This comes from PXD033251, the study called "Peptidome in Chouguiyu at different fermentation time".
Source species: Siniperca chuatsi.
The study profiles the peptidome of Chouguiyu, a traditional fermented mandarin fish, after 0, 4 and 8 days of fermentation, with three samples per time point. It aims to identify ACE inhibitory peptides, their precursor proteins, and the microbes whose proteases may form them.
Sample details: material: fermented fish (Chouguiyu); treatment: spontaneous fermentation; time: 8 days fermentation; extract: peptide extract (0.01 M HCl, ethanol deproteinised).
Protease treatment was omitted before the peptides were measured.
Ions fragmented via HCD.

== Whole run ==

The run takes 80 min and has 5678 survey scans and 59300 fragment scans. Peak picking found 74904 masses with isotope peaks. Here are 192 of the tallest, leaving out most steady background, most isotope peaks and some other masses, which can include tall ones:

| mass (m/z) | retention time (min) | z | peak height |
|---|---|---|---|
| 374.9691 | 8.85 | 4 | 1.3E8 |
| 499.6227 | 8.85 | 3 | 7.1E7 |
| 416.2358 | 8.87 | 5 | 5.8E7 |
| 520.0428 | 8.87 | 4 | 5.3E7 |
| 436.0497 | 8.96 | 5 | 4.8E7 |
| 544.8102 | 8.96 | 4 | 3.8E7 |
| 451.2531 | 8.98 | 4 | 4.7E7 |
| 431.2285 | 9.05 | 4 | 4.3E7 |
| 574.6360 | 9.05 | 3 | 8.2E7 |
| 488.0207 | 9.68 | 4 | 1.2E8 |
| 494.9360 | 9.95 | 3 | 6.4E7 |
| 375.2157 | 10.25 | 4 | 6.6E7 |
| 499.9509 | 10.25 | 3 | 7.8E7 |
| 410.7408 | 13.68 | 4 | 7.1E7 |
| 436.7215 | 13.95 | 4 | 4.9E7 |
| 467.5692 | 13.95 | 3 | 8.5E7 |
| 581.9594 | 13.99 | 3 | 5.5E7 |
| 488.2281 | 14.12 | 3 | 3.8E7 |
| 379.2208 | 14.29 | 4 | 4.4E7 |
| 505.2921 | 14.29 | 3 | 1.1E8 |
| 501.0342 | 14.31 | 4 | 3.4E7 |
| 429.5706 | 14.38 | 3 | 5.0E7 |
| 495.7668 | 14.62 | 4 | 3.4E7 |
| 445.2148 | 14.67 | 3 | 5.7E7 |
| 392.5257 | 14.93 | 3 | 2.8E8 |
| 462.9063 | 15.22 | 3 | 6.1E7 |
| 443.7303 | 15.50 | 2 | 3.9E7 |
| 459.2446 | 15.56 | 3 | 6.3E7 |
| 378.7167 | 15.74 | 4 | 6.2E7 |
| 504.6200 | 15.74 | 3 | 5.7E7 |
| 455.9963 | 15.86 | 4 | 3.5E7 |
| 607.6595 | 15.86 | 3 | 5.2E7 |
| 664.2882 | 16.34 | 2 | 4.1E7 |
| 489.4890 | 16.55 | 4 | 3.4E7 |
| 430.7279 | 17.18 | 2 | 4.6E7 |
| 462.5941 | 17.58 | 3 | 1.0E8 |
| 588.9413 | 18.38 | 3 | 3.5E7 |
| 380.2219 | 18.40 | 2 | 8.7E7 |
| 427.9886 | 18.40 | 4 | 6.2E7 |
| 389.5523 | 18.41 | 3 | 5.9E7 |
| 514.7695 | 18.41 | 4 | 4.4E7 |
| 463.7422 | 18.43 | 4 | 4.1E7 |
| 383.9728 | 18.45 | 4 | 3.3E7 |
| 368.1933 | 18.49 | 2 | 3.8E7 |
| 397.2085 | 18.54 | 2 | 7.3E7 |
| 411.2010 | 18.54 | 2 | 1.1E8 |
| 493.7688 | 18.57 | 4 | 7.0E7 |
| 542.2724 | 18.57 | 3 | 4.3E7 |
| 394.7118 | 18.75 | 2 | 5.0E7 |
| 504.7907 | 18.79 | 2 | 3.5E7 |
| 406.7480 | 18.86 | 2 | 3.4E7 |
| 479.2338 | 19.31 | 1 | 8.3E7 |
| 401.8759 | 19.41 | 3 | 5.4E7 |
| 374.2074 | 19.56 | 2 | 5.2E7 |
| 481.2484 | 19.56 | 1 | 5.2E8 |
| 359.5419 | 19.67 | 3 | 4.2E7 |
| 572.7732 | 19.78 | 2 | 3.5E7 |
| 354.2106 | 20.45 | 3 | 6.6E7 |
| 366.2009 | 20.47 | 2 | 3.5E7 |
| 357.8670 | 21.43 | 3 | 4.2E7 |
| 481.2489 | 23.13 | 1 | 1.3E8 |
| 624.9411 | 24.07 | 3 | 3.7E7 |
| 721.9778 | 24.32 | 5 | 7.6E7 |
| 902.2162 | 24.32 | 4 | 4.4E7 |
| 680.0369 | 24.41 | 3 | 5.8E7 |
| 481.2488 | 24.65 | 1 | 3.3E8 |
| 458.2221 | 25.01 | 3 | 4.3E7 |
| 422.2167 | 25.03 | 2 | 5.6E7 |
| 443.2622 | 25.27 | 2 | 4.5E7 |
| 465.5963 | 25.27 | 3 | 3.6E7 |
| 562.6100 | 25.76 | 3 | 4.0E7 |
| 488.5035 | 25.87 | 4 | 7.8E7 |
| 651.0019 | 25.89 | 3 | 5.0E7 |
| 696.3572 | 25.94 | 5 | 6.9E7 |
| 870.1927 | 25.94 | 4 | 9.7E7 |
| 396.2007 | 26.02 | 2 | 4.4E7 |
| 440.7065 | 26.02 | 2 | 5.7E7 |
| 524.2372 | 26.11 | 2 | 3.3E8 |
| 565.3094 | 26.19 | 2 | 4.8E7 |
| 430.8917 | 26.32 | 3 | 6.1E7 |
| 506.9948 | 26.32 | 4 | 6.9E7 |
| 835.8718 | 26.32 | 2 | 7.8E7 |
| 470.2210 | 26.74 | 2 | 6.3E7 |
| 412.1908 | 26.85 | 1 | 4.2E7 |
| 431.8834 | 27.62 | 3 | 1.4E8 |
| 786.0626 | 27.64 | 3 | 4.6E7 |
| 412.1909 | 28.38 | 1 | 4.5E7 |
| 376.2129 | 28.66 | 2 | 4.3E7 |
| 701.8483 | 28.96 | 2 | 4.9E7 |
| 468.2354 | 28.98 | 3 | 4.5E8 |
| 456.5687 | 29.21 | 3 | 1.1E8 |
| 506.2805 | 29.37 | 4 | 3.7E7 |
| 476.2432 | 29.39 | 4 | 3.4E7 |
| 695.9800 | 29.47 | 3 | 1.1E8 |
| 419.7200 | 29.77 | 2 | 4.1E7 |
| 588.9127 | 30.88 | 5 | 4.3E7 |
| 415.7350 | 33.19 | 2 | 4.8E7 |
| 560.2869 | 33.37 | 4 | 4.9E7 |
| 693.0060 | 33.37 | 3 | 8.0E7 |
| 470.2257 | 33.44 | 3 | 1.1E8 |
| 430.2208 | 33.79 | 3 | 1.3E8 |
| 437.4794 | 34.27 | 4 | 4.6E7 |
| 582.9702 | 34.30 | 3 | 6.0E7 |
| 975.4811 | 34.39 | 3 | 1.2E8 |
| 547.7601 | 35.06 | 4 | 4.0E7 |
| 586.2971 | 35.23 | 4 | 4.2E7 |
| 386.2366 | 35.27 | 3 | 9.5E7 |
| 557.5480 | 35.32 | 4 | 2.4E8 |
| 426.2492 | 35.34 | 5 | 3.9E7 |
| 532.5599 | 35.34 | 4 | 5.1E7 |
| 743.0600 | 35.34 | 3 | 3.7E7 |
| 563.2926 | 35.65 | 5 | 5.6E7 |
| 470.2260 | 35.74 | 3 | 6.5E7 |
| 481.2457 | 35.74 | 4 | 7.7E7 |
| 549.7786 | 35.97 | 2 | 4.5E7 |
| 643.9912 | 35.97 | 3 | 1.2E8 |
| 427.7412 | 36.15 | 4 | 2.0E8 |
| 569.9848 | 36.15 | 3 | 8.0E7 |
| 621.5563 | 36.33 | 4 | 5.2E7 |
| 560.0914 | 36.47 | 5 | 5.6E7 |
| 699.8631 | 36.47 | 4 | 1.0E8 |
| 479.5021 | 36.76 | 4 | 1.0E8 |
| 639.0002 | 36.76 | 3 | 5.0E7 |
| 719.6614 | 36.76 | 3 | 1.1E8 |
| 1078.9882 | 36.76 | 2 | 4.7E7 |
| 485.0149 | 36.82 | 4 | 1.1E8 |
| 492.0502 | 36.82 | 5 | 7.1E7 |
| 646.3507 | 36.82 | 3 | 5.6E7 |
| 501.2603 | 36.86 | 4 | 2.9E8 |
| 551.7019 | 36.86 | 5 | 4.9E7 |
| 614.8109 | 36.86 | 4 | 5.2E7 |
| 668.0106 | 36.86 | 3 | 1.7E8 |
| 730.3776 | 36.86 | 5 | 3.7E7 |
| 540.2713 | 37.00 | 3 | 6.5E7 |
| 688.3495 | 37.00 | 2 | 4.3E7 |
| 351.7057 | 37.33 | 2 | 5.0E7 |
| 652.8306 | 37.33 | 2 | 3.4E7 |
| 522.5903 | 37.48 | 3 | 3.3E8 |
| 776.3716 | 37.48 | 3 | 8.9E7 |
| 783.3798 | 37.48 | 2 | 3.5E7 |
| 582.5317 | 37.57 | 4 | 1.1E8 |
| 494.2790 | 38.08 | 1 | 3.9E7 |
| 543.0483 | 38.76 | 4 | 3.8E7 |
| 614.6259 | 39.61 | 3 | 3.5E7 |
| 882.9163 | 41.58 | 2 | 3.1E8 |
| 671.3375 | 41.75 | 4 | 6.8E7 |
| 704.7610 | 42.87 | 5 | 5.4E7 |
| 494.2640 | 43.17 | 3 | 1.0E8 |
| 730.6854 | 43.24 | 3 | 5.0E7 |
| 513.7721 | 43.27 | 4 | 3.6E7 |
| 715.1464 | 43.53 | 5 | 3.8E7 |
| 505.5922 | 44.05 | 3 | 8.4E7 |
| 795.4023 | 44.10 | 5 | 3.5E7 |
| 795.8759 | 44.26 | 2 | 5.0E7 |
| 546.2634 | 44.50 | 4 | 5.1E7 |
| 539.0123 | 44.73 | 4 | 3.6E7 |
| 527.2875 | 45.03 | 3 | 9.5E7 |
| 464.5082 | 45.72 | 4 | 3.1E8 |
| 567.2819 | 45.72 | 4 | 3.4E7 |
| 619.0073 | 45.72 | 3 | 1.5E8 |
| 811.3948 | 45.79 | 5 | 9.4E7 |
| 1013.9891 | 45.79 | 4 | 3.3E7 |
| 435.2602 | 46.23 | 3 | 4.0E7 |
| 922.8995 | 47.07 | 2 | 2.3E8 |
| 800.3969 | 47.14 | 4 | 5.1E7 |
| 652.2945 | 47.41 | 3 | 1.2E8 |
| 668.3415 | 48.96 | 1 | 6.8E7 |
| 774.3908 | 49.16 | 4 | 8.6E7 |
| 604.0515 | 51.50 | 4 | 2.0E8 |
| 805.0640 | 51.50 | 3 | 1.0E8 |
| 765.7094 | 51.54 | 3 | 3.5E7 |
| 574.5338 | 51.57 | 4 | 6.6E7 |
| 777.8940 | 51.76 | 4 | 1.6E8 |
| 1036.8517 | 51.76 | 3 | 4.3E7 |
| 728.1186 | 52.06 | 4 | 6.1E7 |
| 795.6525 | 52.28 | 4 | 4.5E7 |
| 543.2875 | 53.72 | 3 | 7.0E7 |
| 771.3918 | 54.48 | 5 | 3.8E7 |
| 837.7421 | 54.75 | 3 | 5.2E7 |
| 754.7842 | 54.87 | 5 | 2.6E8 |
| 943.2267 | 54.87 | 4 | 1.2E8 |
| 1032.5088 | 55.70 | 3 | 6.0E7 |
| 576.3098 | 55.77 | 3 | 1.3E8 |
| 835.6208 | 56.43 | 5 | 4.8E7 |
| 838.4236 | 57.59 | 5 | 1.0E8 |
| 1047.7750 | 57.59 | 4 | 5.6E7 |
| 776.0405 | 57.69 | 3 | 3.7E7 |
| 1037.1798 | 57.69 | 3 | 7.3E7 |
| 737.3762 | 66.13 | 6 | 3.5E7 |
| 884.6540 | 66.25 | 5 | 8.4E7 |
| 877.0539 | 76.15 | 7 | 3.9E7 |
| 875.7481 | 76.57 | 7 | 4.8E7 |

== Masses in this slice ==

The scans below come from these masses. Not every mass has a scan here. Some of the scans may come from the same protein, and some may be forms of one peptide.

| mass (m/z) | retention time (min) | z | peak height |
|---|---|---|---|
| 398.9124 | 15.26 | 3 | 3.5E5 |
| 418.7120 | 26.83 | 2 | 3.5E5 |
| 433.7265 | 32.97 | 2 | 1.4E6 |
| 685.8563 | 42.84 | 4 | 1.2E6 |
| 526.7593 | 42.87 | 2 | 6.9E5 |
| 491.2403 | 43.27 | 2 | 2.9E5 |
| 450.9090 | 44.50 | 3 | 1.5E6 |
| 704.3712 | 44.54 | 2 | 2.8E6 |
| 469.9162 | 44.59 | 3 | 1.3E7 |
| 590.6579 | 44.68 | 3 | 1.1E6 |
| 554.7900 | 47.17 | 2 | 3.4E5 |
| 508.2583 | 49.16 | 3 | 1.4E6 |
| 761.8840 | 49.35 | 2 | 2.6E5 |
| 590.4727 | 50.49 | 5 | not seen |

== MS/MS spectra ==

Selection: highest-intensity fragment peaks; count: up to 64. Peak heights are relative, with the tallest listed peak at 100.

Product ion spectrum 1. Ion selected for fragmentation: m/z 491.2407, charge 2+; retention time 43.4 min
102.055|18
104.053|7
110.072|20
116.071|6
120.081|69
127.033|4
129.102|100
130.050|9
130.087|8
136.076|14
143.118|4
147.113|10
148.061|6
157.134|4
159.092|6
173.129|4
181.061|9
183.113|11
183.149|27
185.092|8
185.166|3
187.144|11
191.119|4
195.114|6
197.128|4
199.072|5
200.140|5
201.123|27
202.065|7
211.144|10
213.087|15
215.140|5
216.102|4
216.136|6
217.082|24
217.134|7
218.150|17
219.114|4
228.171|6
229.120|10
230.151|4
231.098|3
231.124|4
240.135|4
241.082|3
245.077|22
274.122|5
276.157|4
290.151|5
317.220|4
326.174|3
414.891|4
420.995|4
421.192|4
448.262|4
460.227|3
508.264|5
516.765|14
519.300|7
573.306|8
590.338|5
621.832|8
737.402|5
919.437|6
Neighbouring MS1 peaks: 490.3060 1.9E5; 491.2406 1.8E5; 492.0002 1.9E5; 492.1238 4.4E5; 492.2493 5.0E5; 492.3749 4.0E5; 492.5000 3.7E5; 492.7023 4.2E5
Sequence: DEFAAMVKA (secure)
Peaks accounted for: 102.06 -> imm(E) | 104.05 -> imm(M) | 120.08 -> imm(F) | 200.14 -> y2-18 | 201.12 -> y2-17 | 217.08 -> a2 | 218.15 -> y2 | 245.08 -> b2 | 274.12 -> int AAM | 290.15 -> int FAA | 317.22 -> y3 | 421.19 -> int FAAM | 448.26 -> y4 | 519.30 -> y5 | 573.31 -> y6-17 | 590.34 -> y6 | 737.40 -> y7

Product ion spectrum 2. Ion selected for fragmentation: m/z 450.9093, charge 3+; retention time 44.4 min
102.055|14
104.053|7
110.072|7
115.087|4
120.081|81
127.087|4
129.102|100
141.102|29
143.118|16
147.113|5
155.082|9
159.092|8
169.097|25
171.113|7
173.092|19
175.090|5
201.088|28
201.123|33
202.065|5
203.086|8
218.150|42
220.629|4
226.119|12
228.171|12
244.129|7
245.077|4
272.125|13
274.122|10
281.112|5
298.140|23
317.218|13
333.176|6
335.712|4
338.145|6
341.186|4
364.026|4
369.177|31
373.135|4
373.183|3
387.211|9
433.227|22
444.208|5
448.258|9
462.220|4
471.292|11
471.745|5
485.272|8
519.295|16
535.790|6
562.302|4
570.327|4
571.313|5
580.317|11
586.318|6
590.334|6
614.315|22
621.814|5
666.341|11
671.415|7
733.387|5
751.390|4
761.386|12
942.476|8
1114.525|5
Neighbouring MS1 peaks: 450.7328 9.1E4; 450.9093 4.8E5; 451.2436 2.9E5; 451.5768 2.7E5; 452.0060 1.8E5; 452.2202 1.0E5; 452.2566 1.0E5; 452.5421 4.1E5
Compared with scan 1, this peptide measures about 369.24 Da heavier. The peaks in common include that scan's y2, y3, y4, y5 and y6. Moved by the same mass: that scan's b2 to 614.32 (b6 here).
Sequence: KIGADEFAAMVKA (secure)
Peaks accounted for: 102.06 -> imm(E) | 104.05 -> imm(M) | 120.08 -> imm(F) | 141.10 -> b3-18^2+ | 201.12 -> y2-17 | 218.15 -> y2 | 274.12 -> int AAM | 317.22 -> y3 | 373.14 -> int GADE | 448.26 -> y4 | 485.27 -> b5 | 519.30 -> y5 | 586.32 -> a6 | 590.33 -> y6 | 614.32 -> b6 | 733.39 -> a7 | 761.39 -> b7

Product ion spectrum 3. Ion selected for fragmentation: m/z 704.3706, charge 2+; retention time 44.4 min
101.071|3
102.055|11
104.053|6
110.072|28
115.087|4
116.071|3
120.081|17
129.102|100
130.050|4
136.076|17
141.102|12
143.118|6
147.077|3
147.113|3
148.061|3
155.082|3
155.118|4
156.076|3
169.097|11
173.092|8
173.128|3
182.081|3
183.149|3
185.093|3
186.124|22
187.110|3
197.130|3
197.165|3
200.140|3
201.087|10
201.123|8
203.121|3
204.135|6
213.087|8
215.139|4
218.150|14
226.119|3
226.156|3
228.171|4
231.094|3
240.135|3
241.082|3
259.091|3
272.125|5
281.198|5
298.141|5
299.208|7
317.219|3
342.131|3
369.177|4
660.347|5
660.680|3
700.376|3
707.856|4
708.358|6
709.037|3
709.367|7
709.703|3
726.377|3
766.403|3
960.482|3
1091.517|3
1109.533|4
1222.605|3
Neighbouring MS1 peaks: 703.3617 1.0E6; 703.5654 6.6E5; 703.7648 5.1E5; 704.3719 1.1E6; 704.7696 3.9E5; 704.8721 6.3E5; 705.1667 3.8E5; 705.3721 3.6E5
Sequence: GKIGADEFAAMVKA (probable)
Peaks accounted for: 102.06 -> imm(E) | 104.05 -> imm(M) | 120.08 -> imm(F) | 169.10 -> b2-17 | 186.12 -> b2 | 200.14 -> y2-18 | 201.12 -> y2-17 | 218.15 -> y2 | 281.20 -> b3-18 | 299.21 -> b3 | 317.22 -> y3 | 960.48 -> b10 | 1091.52 -> b11 | 1109.53 -> y11 | 1222.61 -> y12

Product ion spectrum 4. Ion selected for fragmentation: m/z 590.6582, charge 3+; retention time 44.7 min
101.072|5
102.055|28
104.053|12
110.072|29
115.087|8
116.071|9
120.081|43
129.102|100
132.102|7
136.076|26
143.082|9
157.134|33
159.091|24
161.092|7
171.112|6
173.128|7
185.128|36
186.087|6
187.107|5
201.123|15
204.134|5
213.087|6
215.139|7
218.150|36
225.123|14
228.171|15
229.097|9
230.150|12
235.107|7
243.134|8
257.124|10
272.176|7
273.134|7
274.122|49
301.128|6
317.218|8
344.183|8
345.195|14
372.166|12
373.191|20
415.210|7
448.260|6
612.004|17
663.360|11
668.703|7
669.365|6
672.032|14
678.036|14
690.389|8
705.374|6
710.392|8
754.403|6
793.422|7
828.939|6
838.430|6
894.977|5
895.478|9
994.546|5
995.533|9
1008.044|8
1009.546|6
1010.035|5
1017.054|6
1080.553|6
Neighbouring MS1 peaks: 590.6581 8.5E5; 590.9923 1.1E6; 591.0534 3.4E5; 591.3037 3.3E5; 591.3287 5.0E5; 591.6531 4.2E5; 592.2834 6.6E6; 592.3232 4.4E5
Sequence: IAANWIQQEKKDIAAA (probable)
Peaks accounted for: 101.07 -> imm(Q) | 102.06 -> imm(E) | 143.08 -> y2-18 | 157.13 -> a2 | 159.09 -> imm(W) | 161.09 -> y2 | 185.13 -> b2 | 228.17 -> a3 | 669.37 -> b6 | 793.42 -> y14^2+ | 828.94 -> y15^2+

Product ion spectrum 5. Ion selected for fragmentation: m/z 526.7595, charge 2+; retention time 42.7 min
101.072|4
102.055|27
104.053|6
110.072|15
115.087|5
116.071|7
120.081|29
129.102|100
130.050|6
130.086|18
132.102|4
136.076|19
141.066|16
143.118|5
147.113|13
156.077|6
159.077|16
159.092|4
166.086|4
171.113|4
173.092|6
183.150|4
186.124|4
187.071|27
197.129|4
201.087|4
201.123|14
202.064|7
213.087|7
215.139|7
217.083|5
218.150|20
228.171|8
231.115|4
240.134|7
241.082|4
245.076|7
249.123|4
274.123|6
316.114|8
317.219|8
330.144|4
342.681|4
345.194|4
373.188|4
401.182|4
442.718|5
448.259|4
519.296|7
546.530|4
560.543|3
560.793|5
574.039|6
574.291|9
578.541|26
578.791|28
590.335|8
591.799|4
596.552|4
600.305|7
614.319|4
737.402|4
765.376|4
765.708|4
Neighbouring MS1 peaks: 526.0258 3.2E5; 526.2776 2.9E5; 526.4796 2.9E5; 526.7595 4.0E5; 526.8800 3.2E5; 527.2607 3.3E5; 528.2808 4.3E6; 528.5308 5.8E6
Relative to scan 1, this peptide measures about 71.04 Da heavier. The peaks in common include scan 1's y2, y3, y4, y5, y6 and y7. Shifted by that mass: scan 1's b2 to 316.11 (b3 here).
Sequence: ADEFAAMVKA (secure)
Peaks accounted for: 102.06 -> imm(E) | 104.05 -> imm(M) | 120.08 -> imm(F) | 159.08 -> a2 | 187.07 -> b2 | 201.12 -> y2-17 | 218.15 -> y2 | 274.12 -> int AAM | 316.11 -> b3 | 317.22 -> y3 | 373.19 -> int AAMV | 448.26 -> y4 | 519.30 -> y5 | 590.34 -> y6 | 737.40 -> y7

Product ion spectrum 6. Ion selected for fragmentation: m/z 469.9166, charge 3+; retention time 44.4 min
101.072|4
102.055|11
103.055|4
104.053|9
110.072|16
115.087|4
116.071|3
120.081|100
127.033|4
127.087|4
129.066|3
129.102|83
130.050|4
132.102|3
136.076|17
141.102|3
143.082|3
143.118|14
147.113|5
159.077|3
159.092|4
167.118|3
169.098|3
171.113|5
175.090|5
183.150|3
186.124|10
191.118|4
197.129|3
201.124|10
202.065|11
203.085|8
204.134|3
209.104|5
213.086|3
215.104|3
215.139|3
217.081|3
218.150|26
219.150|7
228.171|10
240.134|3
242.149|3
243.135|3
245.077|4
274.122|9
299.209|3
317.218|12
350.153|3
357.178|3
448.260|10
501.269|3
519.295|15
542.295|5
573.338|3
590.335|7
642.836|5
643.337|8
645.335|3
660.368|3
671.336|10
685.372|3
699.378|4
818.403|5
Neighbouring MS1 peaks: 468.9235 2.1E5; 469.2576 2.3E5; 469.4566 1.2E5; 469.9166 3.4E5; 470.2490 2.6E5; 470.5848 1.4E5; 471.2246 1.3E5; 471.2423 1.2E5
Same neutral mass as scan 3, at another charge and at about the same time. Recurring here: scan 3's b2, b3, y2 and y3.
Sequence: GKIGADEFAAMVKA (secure)
Peaks accounted for: 101.07 -> int GA-28 | 102.06 -> imm(E) | 104.05 -> imm(M) | 115.09 -> int AA-28 | 120.08 -> imm(F) | 129.07 -> int GA | 141.10 -> b3-18^2+ | 143.08 -> int AA | 143.12 -> int IG-28 | 169.10 -> b2-17 | 171.11 -> int IG | 175.09 -> int AM-28 | 186.12 -> b2 | 201.12 -> y2-17 | 203.09 -> int AM | 217.08 -> int DE-28 | 218.15 -> y2 | 228.17 -> int VK | 242.15 -> int IGA | 245.08 -> int DE | 274.12 -> int AAM | 299.21 -> b3 | 317.22 -> y3 | 357.18 -> int IGAD | 448.26 -> y4 | 519.30 -> y5 | 542.30 -> b6 | 590.34 -> y6 | 643.34 -> a7 | 671.34 -> b7 | 818.40 -> b8

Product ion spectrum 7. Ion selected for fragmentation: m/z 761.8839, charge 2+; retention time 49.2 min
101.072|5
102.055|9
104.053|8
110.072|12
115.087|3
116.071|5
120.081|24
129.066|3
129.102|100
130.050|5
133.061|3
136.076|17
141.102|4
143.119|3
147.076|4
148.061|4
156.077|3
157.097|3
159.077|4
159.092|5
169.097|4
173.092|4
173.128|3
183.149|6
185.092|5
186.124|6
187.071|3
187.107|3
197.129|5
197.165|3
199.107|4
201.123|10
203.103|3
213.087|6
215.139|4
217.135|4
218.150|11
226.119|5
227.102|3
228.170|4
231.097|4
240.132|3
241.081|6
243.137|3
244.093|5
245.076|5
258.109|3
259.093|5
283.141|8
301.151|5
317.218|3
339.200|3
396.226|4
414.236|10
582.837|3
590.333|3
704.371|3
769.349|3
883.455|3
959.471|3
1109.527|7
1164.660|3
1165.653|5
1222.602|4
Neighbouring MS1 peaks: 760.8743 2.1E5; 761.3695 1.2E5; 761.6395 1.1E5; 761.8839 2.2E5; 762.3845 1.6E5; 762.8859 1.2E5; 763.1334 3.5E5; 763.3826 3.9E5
Compared with scan 6, the neutral mass is about 115.03 Da heavier. The peaks in common include that scan's y2, y3 and y6. Shifted by that mass: scan 6's b2 to 301.15 (b3 here), b3 to 414.24 (b4 here).
Sequence: DGKIGADEFAAMVKA (probable)
Peaks accounted for: 102.06 -> imm(E) | 104.05 -> imm(M) | 120.08 -> imm(F) | 201.12 -> y2-17 | 218.15 -> y2 | 244.09 -> int GAD | 283.14 -> b3-18 | 301.15 -> b3 | 317.22 -> y3 | 396.23 -> b4-18 | 414.24 -> b4 | 590.33 -> y6 | 704.37 -> y14^2+ | 1109.53 -> y11 | 1222.60 -> y12

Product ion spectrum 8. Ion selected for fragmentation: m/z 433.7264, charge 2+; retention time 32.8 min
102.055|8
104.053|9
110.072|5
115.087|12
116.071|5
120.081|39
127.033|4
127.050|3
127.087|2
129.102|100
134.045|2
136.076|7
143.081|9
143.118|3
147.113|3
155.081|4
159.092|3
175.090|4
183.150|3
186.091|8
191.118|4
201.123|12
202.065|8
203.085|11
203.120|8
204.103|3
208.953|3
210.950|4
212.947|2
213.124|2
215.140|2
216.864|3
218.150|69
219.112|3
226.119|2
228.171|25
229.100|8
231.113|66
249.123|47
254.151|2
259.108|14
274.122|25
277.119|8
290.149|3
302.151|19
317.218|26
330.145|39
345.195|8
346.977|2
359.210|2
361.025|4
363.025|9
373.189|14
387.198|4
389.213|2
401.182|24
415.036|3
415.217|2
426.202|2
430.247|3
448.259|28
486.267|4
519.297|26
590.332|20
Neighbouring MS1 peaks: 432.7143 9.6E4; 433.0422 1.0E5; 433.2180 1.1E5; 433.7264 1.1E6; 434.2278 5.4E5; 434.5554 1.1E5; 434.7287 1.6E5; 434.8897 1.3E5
Against scan 1, this peptide measures about 115.03 Da lighter. The peaks in common include scan 1's y2, y3, y4, y5 and y6.
Sequence: EFAAMVKA (secure)
Peaks accounted for: 102.06 -> a1 | 104.05 -> imm(M) | 115.09 -> int AA-28 | 120.08 -> imm(F) | 143.08 -> int AA | 175.09 -> int AM-28 | 191.12 -> int FA-28 | 201.12 -> y2-17 | 203.09 -> int AM | 218.15 -> y2 | 219.11 -> int FA | 228.17 -> int VK | 249.12 -> a2 | 259.11 -> b2-18 | 274.12 -> int AAM | 277.12 -> b2 | 290.15 -> int FAA | 302.15 -> int AMV | 317.22 -> y3 | 330.15 -> b3-18 | 359.21 -> int MVK | 373.19 -> int AAMV | 401.18 -> b4-18 | 430.25 -> y4-18 | 448.26 -> y4 | 519.30 -> y5 | 590.33 -> y6

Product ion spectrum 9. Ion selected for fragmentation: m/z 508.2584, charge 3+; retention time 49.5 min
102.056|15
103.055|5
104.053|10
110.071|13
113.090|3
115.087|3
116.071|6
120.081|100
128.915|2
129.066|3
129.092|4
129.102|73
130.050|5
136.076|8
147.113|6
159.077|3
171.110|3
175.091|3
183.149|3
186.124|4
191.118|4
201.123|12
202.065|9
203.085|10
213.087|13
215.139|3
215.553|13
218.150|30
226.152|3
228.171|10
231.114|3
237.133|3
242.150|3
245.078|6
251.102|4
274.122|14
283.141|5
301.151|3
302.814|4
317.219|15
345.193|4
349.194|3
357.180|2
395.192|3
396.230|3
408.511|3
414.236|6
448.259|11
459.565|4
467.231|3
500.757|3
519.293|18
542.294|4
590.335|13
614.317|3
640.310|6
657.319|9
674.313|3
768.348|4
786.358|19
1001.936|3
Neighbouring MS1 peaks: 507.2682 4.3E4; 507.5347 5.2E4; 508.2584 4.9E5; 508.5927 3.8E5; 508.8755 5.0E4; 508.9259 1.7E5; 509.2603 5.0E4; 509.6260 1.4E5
Same neutral mass as scan 7, in a different charge state and at about the same time. The peaks in common include that scan's b3, b4, y2, y3 and y6.
Sequence: DGKIGADEFAAMVKA (secure)
Peaks accounted for: 102.06 -> imm(E) | 104.05 -> imm(M) | 120.08 -> imm(F) | 129.07 -> int GA | 175.09 -> int AM-28 | 186.12 -> int GK | 201.12 -> y2-17 | 203.09 -> int AM | 218.15 -> y2 | 228.17 -> int VK | 231.11 -> int MV | 242.15 -> int IGA | 245.08 -> int DE | 274.12 -> int AAM | 283.14 -> b3-18 | 301.15 -> b3 | 317.22 -> y3 | 357.18 -> int IGAD | 414.24 -> b4 | 448.26 -> y4 | 519.29 -> y5 | 542.29 -> b6 | 590.34 -> y6 | 657.32 -> b7 | 768.35 -> b8-18 | 786.36 -> b8

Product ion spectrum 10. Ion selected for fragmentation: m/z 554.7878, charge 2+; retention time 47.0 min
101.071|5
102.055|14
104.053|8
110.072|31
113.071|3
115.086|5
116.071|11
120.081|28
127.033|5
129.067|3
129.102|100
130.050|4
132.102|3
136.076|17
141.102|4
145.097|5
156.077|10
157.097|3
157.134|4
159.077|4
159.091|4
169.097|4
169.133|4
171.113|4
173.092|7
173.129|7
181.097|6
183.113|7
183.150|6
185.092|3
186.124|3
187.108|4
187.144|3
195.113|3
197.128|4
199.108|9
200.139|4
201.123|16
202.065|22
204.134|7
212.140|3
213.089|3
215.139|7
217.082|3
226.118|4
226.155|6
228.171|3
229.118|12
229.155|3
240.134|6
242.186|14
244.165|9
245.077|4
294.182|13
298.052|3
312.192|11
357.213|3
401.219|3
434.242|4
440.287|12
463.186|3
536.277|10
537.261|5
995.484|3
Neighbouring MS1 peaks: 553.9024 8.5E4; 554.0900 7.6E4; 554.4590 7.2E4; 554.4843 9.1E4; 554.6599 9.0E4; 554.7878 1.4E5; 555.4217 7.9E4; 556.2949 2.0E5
Sequence: no reliable match

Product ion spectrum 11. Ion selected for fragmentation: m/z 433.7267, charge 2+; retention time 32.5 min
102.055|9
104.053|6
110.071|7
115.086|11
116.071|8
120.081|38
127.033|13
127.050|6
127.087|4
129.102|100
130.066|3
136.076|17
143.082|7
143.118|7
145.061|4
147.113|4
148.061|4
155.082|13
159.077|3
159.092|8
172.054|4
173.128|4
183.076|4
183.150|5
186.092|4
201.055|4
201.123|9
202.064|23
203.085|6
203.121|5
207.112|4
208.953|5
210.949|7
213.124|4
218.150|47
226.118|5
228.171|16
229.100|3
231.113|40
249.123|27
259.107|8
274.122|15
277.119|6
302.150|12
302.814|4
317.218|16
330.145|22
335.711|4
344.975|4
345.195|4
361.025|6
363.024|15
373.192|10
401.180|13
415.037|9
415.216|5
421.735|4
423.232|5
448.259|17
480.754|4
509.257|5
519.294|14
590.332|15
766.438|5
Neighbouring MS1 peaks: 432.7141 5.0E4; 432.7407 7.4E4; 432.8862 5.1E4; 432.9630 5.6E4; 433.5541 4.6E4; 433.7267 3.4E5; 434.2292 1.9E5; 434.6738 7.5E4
The same precursor as scan 8 and at about the same time. Recurring here: scan 8's b2, y2, y3, y4, y5 and y6.
Sequence: EFAAMVKA (secure)
Peaks accounted for: 102.06 -> a1 | 104.05 -> imm(M) | 120.08 -> imm(F) | 201.12 -> y2-17 | 218.15 -> y2 | 249.12 -> a2 | 259.11 -> b2-18 | 274.12 -> int AAM | 277.12 -> b2 | 317.22 -> y3 | 330.15 -> b3-18 | 373.19 -> int AAMV | 401.18 -> b4-18 | 448.26 -> y4 | 519.29 -> y5 | 590.33 -> y6

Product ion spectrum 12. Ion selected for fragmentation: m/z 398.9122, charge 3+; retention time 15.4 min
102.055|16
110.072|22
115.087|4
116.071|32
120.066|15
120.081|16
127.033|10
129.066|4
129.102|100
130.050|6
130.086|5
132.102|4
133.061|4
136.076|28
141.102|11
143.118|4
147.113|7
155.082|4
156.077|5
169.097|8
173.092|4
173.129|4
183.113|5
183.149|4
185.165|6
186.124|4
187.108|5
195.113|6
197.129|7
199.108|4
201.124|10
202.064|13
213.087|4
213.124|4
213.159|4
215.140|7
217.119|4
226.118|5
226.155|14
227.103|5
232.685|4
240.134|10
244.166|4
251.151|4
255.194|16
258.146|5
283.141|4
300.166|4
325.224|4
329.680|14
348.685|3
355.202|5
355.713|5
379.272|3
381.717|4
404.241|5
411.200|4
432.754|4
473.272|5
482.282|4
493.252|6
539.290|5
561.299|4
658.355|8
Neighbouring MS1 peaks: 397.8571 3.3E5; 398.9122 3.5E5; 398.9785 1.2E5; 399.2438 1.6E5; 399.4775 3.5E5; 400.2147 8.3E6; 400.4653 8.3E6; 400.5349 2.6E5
Sequence: unassigned

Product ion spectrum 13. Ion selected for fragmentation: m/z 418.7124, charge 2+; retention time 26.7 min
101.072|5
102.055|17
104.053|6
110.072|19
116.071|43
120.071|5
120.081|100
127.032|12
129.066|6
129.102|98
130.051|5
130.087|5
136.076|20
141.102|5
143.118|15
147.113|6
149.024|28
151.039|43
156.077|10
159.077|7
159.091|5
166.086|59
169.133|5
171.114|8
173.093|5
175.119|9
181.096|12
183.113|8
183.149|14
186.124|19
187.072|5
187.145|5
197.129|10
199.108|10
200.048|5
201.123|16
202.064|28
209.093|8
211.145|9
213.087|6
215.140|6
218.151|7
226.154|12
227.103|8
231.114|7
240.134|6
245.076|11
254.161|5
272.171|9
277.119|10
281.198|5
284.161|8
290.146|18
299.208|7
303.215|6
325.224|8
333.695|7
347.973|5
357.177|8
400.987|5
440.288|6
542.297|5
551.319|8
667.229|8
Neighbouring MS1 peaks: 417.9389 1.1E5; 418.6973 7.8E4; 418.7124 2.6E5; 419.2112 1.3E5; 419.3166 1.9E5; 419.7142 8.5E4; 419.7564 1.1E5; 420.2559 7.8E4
Against scan 6, this peptide measures about 571.32 Da lighter. Recurring here: scan 6's b2, b3 and b6.
Sequence: GKIGADEF (uncertain)
Peaks accounted for: 102.06 -> imm(E) | 120.08 -> imm(F) | 166.09 -> y1 | 186.12 -> b2 | 277.12 -> y2-18 | 281.20 -> b3-18 | 299.21 -> b3 | 357.18 -> int IGAD | 542.30 -> b6

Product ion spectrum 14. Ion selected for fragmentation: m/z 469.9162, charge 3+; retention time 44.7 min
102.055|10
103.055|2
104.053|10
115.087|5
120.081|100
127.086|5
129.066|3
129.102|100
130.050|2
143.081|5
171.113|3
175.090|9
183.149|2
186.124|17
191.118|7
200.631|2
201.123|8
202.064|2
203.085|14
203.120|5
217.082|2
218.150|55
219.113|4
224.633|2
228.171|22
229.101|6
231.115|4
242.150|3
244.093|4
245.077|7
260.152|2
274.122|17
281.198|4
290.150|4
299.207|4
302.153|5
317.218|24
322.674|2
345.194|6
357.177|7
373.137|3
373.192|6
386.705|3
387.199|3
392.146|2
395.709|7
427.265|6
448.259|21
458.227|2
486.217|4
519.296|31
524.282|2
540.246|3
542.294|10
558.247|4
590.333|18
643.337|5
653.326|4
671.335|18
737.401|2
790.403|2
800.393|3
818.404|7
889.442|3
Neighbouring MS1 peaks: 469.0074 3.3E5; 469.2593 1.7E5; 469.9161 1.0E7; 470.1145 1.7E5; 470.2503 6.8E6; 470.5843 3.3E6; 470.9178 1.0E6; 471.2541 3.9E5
Same neutral mass as scan 3, in a different charge state and at about the same time. The peaks in common include scan 3's b2, b3, y2 and y3.
Sequence: GKIGADEFAAMVKA (secure)
Peaks accounted for: 102.06 -> imm(E) | 104.05 -> imm(M) | 115.09 -> int AA-28 | 120.08 -> imm(F) | 129.07 -> int GA | 143.08 -> int AA | 171.11 -> int IG | 175.09 -> int AM-28 | 186.12 -> b2 | 191.12 -> int FA-28 | 201.12 -> y2-17 | 203.09 -> int AM | 203.12 -> int MV-28 | 217.08 -> int DE-28 | 218.15 -> y2 | 219.11 -> int FA | 224.63 -> y4^2+ | 228.17 -> int VK | 231.12 -> int MV | 242.15 -> int IGA | 244.09 -> int GAD | 245.08 -> int DE | 260.15 -> y5^2+ | 274.12 -> int AAM | 281.20 -> b3-18 | 290.15 -> int FAA | 299.21 -> b3 | 302.15 -> int AMV | 317.22 -> y3 | 357.18 -> int IGAD | 373.14 -> int GADE | 373.19 -> int AAMV | 392.15 -> int DEF | 427.27 -> b5 | 448.26 -> y4 | 519.30 -> y5 | 524.28 -> b6-18 | 542.29 -> b6 | 590.33 -> y6 | 643.34 -> a7 | 653.33 -> b7-18 | 671.34 -> b7 | 737.40 -> y7 | 800.39 -> b8-18 | 818.40 -> b8 | 889.44 -> b9

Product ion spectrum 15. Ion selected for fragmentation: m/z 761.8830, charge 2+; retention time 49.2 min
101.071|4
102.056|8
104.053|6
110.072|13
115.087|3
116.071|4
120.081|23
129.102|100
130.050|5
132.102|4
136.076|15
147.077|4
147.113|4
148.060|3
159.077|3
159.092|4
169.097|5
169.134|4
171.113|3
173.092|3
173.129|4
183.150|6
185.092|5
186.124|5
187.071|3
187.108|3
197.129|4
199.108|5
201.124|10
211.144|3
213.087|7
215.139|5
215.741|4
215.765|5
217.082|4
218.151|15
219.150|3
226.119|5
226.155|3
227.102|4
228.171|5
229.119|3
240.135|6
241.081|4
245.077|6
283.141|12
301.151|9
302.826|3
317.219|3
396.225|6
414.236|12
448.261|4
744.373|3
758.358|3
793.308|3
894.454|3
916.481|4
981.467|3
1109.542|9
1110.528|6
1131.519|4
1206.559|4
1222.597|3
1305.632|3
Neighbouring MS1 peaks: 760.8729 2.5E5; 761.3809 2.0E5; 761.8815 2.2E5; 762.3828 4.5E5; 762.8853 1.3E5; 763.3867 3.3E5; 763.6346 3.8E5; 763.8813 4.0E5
Same precursor as scan 7 and at about the same time. Recurring here: that scan's b3, b4, y2, y3, y11 and y12.
Sequence: DGKIGADEFAAMVKA (probable)
Peaks accounted for: 102.06 -> imm(E) | 104.05 -> imm(M) | 120.08 -> imm(F) | 201.12 -> y2-17 | 218.15 -> y2 | 283.14 -> b3-18 | 301.15 -> b3 | 317.22 -> y3 | 396.23 -> b4-18 | 414.24 -> b4 | 448.26 -> y4 | 981.47 -> y9 | 1109.54 -> y11 | 1206.56 -> b12 | 1222.60 -> y12 | 1305.63 -> b13

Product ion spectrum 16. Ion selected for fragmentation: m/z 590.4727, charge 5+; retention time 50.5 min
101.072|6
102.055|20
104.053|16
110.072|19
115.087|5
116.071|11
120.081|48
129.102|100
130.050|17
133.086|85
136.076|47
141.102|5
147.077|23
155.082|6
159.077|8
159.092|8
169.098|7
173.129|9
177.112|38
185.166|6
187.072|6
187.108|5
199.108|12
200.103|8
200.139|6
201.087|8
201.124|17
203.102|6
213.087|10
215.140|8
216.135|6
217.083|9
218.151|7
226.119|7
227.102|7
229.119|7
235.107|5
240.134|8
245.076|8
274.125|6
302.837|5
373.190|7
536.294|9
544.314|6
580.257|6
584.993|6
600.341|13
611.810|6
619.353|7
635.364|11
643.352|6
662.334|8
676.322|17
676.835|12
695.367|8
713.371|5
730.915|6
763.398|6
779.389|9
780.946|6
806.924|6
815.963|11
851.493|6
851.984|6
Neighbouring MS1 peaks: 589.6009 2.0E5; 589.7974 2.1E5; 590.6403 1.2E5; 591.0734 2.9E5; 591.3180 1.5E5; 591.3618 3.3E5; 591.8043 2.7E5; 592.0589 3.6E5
Sequence: unidentified

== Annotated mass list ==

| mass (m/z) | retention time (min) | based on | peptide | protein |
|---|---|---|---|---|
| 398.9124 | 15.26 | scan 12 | unlabelled | - |
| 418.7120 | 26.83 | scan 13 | GKIGADEF (uncertain) | Parvalbumin (D2KQG1), if the peptide is right |
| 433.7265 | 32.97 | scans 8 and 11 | EFAAMVKA | Parvalbumin (D2KQG1) |
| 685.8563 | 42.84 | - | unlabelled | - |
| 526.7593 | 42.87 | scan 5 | ADEFAAMVKA | Parvalbumin (D2KQG1) |
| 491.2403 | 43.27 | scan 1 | DEFAAMVKA | Parvalbumin (D2KQG1) |
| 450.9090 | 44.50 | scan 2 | KIGADEFAAMVKA | Parvalbumin (D2KQG1) |
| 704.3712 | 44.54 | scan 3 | GKIGADEFAAMVKA | Parvalbumin (D2KQG1) |
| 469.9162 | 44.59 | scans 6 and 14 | GKIGADEFAAMVKA | Parvalbumin (D2KQG1) |
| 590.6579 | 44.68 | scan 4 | IAANWIQQEKKDIAAA | Troponin I (B9VJM2) |
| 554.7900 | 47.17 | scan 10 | unlabelled | - |
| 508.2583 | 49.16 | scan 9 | DGKIGADEFAAMVKA | Parvalbumin (D2KQG1) |
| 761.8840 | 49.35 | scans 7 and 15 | DGKIGADEFAAMVKA | Parvalbumin (D2KQG1) |
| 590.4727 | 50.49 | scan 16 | unlabelled | - |

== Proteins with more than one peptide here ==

- Scans 1, 2, 3, 5, 6, 7, 8, 9, 11, 14 and 15: 6 peptides of Parvalbumin (D2KQG1, Siniperca chuatsi). These scans cover residues 95-109 of its 109 residues. Scan 13 may belong here too.